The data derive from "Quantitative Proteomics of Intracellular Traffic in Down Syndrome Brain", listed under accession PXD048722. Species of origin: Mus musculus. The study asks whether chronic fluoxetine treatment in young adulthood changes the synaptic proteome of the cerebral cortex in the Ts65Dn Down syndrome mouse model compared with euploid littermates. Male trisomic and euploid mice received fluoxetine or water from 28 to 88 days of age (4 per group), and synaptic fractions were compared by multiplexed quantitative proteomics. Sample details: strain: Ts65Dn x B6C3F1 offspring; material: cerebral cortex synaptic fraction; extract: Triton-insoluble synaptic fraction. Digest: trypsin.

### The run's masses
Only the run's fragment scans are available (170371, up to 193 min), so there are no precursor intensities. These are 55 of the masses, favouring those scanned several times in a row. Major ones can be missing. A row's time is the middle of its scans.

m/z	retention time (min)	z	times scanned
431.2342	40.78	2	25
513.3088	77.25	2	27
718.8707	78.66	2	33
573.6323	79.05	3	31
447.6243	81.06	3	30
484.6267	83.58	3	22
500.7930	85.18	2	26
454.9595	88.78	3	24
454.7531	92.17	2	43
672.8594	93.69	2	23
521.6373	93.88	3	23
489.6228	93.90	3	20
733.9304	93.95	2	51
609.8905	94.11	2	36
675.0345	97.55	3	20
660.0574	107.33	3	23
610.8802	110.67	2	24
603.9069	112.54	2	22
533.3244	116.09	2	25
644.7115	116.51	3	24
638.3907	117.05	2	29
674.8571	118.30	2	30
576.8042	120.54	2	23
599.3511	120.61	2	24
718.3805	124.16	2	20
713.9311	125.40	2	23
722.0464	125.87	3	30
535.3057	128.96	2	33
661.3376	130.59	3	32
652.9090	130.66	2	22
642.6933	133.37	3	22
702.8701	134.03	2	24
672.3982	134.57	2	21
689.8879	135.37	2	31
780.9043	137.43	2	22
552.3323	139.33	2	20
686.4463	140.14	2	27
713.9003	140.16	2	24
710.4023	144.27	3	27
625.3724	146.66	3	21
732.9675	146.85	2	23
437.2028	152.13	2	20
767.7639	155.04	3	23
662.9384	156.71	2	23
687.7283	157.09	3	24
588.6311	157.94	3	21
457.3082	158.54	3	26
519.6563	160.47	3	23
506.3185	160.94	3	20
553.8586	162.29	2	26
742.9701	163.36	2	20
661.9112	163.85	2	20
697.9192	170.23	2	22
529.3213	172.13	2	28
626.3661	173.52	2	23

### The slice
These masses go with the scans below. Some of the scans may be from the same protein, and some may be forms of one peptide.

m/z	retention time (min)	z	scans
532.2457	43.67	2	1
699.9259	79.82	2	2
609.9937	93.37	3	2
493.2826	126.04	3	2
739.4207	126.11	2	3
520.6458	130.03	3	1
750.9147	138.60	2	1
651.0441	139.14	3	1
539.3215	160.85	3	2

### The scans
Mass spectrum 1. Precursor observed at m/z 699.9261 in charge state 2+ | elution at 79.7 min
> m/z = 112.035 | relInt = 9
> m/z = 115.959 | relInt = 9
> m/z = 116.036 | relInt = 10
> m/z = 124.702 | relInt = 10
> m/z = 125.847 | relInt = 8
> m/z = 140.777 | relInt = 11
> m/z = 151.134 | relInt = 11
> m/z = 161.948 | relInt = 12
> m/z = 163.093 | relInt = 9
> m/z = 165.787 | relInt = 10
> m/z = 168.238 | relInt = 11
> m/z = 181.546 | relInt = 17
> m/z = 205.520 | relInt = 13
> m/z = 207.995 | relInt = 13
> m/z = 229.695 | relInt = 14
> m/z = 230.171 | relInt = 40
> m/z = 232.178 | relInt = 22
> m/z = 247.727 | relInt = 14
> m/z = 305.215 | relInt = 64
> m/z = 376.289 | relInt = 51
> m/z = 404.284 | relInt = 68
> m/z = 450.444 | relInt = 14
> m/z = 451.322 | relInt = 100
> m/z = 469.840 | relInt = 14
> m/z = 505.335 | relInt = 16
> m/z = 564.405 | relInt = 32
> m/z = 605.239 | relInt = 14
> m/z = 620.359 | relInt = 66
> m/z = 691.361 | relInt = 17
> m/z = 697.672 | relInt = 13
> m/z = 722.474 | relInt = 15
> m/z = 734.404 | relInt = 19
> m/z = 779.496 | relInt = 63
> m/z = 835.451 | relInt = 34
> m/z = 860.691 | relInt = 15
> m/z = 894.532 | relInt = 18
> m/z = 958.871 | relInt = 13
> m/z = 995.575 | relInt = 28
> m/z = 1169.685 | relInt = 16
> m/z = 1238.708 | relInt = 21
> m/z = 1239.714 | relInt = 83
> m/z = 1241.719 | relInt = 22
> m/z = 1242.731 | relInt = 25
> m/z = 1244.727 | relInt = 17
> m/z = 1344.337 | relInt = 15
Candidates:
  (tmtpro)-VTDGGTIK(tmtpro) | 99%
Source protein: Immunoglobulin superfamily member 21 (Igsf21, Q7TNR6)
What each peak is: 305.215 is whole tag, 376.289 is a1, 404.284 is b1, 451.322 is y1, 505.335 is b2, 564.405 is y2, 620.359 is b3, 722.474 is y4, 734.404 is b5, 779.496 is y5, 835.451 is b6, 894.532 is y6, 995.575 is y7

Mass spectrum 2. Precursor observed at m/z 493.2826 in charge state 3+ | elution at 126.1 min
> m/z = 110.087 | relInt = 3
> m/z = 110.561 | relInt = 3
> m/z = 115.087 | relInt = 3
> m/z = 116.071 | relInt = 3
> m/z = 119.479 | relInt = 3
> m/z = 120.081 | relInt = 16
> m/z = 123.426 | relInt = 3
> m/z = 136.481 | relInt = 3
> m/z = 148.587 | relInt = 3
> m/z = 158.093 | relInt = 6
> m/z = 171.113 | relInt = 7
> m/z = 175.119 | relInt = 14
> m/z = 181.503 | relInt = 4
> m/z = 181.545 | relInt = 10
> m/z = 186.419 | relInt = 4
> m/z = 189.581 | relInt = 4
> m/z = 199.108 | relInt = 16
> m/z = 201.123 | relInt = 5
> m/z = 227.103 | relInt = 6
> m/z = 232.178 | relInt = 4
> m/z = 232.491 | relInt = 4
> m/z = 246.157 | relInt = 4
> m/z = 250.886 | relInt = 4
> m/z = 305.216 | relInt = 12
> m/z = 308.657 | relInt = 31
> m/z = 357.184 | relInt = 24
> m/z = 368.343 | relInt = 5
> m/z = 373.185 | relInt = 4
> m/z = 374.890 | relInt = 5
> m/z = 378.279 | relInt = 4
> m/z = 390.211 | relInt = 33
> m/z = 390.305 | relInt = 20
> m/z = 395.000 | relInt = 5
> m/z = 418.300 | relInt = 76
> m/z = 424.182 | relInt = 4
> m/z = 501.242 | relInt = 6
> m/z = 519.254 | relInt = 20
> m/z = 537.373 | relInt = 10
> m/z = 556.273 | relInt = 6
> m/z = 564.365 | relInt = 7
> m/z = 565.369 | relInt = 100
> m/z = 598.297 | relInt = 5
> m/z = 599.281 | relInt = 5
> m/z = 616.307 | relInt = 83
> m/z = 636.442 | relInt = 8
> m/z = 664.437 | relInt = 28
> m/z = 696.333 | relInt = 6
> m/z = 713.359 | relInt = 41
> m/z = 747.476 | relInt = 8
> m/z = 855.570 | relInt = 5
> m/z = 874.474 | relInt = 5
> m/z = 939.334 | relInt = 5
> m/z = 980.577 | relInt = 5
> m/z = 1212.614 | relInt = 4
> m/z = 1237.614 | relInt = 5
Candidates:
  (tmtpro)-LFVTPPEGSAR | 99%
Source protein: Ensconsin (Map7, O88735)
What each peak is: 120.081 is F immonium, 158.093 is y1-NH3, 171.113 is int TP-CO, 175.119 is y1, 199.108 is int TP, 201.123 is int VT, 227.103 is int PE, 246.157 is y2, 305.216 is whole tag, 308.657 is y6++, 357.184 is y7++, 373.185 is y4-NH3, 390.211 is y4, 390.305 is a1, 418.300 is b1, 501.242 is y5-H2O, 519.254 is y5, 537.373 is a2, 565.369 is b2, 598.297 is y6-H2O, 599.281 is y6-NH3, 616.307 is y6, 636.442 is a3, 664.437 is b3, 696.333 is y7-NH3, 713.359 is y7, 747.476 is b4-H2O

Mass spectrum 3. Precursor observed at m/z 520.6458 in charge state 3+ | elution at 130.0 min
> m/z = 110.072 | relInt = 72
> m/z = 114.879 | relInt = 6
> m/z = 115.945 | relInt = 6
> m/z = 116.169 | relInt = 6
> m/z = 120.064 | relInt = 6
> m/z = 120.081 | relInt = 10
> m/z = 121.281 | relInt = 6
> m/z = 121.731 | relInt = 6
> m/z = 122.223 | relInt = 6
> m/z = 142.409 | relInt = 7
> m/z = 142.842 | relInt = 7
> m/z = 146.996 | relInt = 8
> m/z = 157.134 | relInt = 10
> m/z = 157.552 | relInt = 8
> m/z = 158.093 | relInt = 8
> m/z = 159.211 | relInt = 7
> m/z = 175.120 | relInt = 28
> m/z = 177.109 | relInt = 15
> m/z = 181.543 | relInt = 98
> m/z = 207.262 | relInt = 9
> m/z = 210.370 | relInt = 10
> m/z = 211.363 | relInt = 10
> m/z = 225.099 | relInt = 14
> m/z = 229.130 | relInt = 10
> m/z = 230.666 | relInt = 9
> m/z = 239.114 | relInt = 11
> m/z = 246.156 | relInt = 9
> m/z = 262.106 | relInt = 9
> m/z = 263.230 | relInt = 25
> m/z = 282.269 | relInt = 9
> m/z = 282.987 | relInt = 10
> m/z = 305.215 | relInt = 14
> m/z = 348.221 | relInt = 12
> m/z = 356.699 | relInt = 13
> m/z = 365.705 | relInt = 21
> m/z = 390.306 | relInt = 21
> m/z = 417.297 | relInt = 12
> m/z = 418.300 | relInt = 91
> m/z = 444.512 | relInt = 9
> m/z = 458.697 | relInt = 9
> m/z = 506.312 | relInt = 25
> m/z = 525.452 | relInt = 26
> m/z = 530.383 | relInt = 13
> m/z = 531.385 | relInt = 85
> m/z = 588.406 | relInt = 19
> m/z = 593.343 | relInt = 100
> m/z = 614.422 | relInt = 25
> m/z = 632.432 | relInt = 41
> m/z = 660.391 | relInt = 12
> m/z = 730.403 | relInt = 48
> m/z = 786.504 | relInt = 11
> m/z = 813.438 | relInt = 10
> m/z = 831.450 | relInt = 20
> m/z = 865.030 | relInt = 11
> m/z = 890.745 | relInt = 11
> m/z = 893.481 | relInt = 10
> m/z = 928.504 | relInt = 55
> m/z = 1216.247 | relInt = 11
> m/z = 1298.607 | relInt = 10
Candidates:
  (tmtpro)-LLTPTHSFLAR | 99%
Source protein: Ensconsin (Map7, O88735)
What each peak is: 110.072 is H immonium, 120.081 is F immonium, 158.093 is y1-NH3, 175.120 is y1, 225.099 is int HS, 229.130 is y2-NH3, 239.114 is int TH, 246.156 is y2, 305.215 is whole tag, 356.699 is y6-H2O++, 365.705 is y6++, 390.306 is a1, 418.300 is b1, 506.312 is y4, 531.385 is b2, 593.343 is y5, 614.422 is b3-H2O, 632.432 is b3, 730.403 is y6, 813.438 is y7-H2O, 831.450 is y7, 928.504 is y8

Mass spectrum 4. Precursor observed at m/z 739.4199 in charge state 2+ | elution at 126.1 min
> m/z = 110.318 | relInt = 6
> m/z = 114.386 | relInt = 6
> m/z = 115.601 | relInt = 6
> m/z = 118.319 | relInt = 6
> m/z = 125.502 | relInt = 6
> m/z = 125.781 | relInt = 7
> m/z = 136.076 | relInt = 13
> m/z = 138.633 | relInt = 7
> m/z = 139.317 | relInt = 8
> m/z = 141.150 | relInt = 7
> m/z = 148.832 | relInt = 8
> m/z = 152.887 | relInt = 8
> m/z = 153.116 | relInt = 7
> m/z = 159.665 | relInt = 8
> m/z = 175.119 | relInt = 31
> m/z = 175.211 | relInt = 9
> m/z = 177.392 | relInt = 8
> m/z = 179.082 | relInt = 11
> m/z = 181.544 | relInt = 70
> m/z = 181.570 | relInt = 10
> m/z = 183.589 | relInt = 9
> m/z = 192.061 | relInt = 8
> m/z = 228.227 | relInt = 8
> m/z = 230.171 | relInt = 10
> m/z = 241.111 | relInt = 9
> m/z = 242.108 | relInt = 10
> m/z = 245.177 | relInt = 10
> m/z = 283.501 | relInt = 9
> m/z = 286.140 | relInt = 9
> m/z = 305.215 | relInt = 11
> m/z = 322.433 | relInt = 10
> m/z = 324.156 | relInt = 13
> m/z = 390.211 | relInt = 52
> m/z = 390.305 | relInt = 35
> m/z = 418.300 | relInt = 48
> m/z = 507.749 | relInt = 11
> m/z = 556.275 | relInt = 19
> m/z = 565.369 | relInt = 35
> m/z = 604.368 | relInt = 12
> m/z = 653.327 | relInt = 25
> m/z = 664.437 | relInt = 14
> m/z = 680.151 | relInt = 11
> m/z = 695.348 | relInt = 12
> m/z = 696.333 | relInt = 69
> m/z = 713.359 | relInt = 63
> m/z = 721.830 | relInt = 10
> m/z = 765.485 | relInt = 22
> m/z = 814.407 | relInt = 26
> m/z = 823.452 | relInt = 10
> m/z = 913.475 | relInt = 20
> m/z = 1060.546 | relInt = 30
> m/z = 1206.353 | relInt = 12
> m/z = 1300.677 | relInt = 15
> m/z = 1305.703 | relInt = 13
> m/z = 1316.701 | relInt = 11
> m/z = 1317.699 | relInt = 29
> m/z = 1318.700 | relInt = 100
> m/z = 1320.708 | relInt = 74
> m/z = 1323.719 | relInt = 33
The same neutral mass as scan 2, in a different charge state and at about the same time. Shared peaks include that scan's b1, b2, b3, y1, y4 and y7.
Candidates:
  (tmtpro)-LFVTPPEGSAR | 99%
Source protein: Ensconsin (Map7, O88735)
What each peak is: 175.119 is y1, 305.215 is whole tag, 324.156 is int PPE, 390.211 is y4, 390.305 is a1, 418.300 is b1, 565.369 is b2, 664.437 is b3, 695.348 is y7-H2O, 696.333 is y7-NH3, 713.359 is y7, 765.485 is b4, 814.407 is y8, 913.475 is y9, 1060.546 is y10

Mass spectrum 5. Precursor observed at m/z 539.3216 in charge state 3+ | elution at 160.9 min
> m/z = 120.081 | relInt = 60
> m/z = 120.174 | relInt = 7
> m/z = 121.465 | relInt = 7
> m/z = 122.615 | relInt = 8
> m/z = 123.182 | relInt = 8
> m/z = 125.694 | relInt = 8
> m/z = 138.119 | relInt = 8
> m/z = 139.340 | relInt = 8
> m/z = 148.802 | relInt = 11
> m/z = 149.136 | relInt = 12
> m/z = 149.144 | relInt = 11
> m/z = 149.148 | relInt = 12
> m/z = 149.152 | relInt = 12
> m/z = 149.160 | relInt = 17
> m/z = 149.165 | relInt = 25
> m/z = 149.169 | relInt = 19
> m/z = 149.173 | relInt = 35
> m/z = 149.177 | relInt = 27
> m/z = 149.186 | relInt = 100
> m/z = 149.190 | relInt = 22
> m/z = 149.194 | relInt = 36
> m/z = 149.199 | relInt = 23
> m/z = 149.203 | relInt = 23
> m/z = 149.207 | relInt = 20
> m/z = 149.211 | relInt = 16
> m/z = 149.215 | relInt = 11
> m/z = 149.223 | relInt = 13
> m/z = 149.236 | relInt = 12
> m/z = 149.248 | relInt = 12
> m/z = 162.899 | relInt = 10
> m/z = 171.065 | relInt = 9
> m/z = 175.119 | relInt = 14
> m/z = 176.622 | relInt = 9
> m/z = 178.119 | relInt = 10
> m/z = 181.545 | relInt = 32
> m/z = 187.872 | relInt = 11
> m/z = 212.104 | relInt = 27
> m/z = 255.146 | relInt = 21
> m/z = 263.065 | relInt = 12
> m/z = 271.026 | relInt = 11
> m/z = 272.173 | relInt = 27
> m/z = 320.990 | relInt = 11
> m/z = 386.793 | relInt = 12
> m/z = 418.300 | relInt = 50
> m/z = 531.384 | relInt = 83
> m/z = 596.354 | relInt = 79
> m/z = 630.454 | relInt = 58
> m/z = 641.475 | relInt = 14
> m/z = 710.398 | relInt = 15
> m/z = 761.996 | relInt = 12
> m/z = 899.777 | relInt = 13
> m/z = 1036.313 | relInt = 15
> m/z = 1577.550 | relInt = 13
Candidates:
  (tmtpro)-LIVFENPNIPR | 99%
Source protein: Immunoglobulin superfamily member 21 (Igsf21, Q7TNR6)
What each peak is: 120.081 is F immonium, 175.119 is y1, 255.146 is y2-NH3, 272.173 is y2, 418.300 is b1, 531.384 is b2, 596.354 is y5, 630.454 is b3, 710.398 is y6

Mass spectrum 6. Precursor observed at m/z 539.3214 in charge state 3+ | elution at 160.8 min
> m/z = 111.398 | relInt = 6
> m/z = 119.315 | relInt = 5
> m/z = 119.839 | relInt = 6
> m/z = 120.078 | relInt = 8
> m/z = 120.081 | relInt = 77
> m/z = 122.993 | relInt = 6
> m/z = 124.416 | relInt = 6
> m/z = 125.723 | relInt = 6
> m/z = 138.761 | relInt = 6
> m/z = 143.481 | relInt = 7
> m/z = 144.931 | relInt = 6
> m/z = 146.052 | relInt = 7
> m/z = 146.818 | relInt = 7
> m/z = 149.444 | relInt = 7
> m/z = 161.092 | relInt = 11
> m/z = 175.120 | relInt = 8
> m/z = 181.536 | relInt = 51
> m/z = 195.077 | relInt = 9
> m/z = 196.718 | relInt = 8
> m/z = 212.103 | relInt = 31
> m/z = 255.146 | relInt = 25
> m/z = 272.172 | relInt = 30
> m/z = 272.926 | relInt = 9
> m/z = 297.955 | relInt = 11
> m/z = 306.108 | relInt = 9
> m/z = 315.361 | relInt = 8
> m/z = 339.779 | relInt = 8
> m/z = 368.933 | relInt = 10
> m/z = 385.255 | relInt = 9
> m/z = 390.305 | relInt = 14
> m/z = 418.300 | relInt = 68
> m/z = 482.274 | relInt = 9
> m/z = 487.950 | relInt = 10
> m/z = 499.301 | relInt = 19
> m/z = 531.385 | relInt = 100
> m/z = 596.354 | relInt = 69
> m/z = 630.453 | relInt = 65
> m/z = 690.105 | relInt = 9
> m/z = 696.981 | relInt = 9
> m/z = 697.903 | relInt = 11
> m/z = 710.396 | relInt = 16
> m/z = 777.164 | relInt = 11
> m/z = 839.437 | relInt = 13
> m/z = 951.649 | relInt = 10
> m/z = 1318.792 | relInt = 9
Same precursor as scan 5 and at about the same time. Shared peaks include that scan's b1, b2, b3, y1, y2, y5 and y6.
Candidates:
  (tmtpro)-LIVFENPNIPR | 99%
Source protein: Immunoglobulin superfamily member 21 (Igsf21, Q7TNR6)
What each peak is: 120.081 is F immonium, 175.120 is y1, 212.103 is int NP, 255.146 is y2-NH3, 272.172 is y2, 385.255 is y3, 390.305 is a1, 418.300 is b1, 482.274 is y4-NH3, 499.301 is y4, 531.385 is b2, 596.354 is y5, 630.453 is b3, 710.396 is y6, 839.437 is y7

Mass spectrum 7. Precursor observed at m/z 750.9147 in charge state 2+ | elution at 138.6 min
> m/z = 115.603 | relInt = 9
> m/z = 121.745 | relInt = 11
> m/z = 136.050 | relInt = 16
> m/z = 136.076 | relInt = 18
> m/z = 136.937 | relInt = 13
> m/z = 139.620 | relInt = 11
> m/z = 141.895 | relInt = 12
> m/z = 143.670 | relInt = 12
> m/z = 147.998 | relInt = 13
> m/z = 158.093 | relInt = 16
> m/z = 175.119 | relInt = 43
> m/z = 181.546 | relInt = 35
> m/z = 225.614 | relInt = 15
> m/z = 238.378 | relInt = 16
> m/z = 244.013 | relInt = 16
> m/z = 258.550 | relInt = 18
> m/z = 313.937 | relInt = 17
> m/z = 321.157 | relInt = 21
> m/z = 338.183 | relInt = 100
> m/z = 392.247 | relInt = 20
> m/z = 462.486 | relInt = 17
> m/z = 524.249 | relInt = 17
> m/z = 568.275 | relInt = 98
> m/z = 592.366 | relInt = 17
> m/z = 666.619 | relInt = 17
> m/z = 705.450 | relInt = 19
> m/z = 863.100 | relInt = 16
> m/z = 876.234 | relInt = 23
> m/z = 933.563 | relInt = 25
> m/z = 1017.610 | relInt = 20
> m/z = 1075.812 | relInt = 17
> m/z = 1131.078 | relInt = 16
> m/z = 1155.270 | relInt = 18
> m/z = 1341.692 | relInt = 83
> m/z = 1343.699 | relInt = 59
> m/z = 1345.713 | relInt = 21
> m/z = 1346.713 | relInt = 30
Candidates:
  (tmtpro)-SLSLLDTEYR | 99%
Source protein: Immunoglobulin superfamily member 21 (Igsf21, Q7TNR6)
What each peak is: 136.076 is Y immonium, 158.093 is y1-NH3, 175.119 is y1, 321.157 is y2-NH3, 338.183 is y2, 392.247 is b1, 568.275 is y4, 592.366 is b3, 705.450 is b4, 933.563 is b6

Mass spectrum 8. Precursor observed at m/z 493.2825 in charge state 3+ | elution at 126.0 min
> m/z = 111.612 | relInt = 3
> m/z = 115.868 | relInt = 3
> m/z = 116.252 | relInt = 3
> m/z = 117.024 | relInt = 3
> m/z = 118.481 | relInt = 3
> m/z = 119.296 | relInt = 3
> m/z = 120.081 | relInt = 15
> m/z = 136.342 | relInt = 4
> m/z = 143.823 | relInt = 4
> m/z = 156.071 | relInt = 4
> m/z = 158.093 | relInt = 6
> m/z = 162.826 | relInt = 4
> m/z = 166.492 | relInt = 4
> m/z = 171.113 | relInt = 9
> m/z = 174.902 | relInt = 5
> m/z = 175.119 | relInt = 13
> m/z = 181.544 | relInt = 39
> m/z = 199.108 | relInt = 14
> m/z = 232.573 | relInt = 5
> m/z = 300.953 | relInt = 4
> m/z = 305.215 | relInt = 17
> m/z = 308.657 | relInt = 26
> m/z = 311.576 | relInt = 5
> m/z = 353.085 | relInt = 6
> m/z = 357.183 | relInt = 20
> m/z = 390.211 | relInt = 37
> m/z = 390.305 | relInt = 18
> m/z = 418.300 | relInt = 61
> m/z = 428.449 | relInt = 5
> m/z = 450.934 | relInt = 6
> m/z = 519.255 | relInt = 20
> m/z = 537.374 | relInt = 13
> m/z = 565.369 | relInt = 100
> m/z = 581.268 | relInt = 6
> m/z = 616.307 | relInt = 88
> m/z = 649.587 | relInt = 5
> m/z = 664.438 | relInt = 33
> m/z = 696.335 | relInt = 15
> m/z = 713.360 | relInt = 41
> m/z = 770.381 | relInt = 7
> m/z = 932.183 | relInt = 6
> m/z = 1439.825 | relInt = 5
The same precursor as scan 2 and at about the same time. Shared peaks include scan 2's b3, y1, y4, y5, y6, y6++, y7 and y7++.
Candidates:
  (tmtpro)-LFVTPPEGSAR | 99%
Source protein: Ensconsin (Map7, O88735)
What each peak is: 120.081 is F immonium, 158.093 is y1-NH3, 171.113 is int TP-CO, 175.119 is y1, 199.108 is int TP, 305.215 is whole tag, 308.657 is y6++, 357.183 is y7++, 390.211 is y4, 390.305 is a1, 418.300 is b1, 519.255 is y5, 537.374 is a2, 565.369 is b2, 616.307 is y6, 664.438 is b3, 696.335 is y7-NH3, 713.360 is y7

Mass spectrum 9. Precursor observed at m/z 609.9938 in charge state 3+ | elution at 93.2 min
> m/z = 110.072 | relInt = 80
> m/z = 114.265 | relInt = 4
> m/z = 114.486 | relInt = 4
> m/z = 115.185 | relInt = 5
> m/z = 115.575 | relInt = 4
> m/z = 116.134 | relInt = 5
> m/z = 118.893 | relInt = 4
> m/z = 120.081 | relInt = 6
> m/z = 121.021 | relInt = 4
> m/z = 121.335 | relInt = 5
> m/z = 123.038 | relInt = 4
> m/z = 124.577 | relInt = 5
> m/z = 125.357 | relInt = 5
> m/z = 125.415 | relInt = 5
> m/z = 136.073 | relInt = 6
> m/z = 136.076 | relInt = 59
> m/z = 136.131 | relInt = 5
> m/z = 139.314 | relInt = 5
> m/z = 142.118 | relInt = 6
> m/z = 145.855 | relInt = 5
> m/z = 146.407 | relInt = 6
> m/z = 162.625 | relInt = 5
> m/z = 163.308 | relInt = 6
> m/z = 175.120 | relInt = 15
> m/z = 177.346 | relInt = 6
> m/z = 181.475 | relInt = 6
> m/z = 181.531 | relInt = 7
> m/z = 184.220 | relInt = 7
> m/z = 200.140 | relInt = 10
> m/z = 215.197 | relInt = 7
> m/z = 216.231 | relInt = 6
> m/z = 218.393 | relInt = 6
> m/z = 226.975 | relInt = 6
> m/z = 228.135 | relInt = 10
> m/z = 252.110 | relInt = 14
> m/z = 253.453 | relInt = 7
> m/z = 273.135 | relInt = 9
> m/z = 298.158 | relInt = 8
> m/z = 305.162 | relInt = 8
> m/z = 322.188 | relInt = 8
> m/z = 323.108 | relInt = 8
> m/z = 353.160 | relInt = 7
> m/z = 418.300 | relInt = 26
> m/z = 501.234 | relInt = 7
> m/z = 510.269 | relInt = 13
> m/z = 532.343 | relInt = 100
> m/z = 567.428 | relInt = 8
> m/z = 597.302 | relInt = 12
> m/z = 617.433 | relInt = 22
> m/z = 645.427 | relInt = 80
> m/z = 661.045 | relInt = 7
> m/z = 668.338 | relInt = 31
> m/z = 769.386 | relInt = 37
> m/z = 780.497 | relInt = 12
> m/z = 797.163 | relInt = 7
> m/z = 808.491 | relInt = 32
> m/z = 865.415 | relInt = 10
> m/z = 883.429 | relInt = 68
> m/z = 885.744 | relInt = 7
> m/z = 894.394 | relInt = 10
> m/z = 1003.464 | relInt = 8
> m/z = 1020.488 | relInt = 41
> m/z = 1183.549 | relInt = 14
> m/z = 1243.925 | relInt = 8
Candidates:
  (tmtpro)-INIYHNTASSTFR | 99%
Source protein: Ena/VASP-like protein (Evl, P70429)
What each peak is: 110.072 is H immonium, 120.081 is F immonium, 136.076 is Y immonium, 175.120 is y1, 200.140 is int NI-CO, 228.135 is int NI, 252.110 is int HN, 305.162 is y2-NH3, 322.188 is y2, 353.160 is int HNT, 418.300 is b1, 510.269 is y4, 532.343 is b2, 597.302 is y5, 617.433 is a3, 645.427 is b3, 668.338 is y6, 769.386 is y7, 780.497 is a4, 808.491 is b4, 865.415 is y8-H2O, 883.429 is y8, 1003.464 is y9-NH3, 1020.488 is y9, 1183.549 is y10

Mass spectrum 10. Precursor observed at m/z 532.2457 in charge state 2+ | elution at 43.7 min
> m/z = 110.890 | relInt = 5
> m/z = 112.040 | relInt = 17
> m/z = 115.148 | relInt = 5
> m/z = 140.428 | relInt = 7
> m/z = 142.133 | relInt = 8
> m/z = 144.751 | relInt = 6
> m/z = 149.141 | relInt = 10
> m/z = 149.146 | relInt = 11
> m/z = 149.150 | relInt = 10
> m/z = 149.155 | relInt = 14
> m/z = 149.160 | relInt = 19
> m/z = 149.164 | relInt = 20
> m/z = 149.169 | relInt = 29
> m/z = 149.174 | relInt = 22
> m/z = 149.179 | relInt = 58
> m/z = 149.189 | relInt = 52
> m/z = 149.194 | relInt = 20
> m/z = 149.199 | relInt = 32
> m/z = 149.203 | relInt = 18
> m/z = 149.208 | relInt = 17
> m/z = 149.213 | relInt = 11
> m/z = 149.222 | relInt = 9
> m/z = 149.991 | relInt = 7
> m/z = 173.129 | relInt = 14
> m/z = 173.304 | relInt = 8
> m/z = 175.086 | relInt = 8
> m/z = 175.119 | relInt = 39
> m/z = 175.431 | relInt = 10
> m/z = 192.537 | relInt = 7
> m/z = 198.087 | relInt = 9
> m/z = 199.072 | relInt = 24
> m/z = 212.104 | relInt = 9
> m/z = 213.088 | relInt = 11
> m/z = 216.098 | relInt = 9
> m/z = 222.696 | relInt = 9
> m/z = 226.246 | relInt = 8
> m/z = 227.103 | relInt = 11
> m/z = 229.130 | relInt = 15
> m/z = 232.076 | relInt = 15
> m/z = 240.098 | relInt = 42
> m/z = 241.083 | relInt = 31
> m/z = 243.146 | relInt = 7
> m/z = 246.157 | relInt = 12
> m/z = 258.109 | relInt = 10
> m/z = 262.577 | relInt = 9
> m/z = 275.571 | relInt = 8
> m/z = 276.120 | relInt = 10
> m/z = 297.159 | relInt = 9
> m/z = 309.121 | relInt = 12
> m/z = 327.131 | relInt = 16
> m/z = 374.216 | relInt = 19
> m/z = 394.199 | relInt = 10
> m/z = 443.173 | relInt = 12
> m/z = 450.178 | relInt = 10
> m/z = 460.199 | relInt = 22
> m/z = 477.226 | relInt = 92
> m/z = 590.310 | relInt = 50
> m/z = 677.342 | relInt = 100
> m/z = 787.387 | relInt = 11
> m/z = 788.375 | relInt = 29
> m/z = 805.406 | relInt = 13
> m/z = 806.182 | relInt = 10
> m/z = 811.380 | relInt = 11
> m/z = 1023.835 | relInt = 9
Candidates:
  (ac)-SEQSICQAR | 99%
Source protein: Ena/VASP-like protein (Evl, P70429) (or a close relative)
What each peak is: 175.119 is y1, 229.130 is y2-NH3, 241.083 is b2-H2O, 246.157 is y2, 374.216 is y3, 394.199 is y7-H2O++, 460.199 is y4-NH3, 477.226 is y4, 590.310 is y5, 677.342 is y6, 787.387 is y7-H2O, 788.375 is y7-NH3, 805.406 is y7

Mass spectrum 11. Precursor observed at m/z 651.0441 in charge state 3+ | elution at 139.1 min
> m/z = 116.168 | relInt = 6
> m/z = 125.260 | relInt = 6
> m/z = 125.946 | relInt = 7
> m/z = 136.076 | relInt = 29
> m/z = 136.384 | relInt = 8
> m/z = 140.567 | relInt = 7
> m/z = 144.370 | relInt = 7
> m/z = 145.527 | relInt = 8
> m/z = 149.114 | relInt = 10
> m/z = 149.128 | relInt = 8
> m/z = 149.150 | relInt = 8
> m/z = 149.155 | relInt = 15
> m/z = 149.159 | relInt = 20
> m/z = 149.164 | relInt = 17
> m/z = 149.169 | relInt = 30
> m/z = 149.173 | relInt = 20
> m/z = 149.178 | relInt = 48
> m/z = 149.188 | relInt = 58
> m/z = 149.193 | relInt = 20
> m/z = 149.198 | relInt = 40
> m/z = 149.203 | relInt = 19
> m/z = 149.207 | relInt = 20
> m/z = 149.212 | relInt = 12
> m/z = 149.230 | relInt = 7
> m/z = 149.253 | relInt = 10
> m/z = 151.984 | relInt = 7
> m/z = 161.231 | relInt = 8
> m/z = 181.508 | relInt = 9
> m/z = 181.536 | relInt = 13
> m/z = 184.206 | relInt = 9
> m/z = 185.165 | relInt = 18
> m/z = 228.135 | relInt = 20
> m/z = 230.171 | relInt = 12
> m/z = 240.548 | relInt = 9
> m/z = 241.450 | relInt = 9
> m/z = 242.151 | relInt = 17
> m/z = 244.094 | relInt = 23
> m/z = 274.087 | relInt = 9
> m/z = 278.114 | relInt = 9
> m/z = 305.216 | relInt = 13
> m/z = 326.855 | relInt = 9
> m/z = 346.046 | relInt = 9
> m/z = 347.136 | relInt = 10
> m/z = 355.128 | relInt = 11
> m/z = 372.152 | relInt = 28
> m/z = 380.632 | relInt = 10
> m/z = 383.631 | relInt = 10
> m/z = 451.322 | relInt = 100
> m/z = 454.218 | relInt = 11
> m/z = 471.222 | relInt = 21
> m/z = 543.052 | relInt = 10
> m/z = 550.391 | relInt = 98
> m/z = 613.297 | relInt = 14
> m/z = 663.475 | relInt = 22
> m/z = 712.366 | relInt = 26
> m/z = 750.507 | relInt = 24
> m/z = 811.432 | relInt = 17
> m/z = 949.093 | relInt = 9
Candidates:
  LQDQQVVINYSIVK(tmtpro) | 99%
Source protein: Ena/VASP-like protein (Evl, P70429)
What each peak is: 136.076 is Y immonium, 242.151 is b2, 305.216 is whole tag, 372.152 is int QDQ, 451.322 is y1, 471.222 is int DQQV, 550.391 is y2, 613.297 is b5, 663.475 is y3, 712.366 is b6, 750.507 is y4, 811.432 is b7

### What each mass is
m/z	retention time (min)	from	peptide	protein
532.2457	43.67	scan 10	(ac)-SEQSICQAR	Evl (or a close relative)
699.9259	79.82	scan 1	(tmtpro)-VTDGGTIK(tmtpro)	Igsf21
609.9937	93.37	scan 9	(tmtpro)-INIYHNTASSTFR	Evl
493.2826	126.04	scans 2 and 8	(tmtpro)-LFVTPPEGSAR	Map7
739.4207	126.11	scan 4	(tmtpro)-LFVTPPEGSAR	Map7
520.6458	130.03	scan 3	(tmtpro)-LLTPTHSFLAR	Map7
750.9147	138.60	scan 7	(tmtpro)-SLSLLDTEYR	Igsf21
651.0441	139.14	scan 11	LQDQQVVINYSIVK(tmtpro)	Evl
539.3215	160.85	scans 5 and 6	(tmtpro)-LIVFENPNIPR	Igsf21

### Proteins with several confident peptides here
- Scans 1, 5, 6 and 7: 3 peptides of Immunoglobulin superfamily member 21 (Igsf21, Q7TNR6). These scans cover residues 62-69, 228-237 and 428-438 of its 468 residues.
- Scans 2, 3, 4 and 8: 2 peptides of Ensconsin (Map7, O88735). These scans cover residues 229-239 and 274-284 of its 730 residues.
- Scans 9, 10 and 11: 3 peptides of Ena/VASP-like protein (Evl, P70429). These scans cover residues 2-10, 36-48 and 54-67 of its 414 residues. 1 of the peptides could also come from a close relative.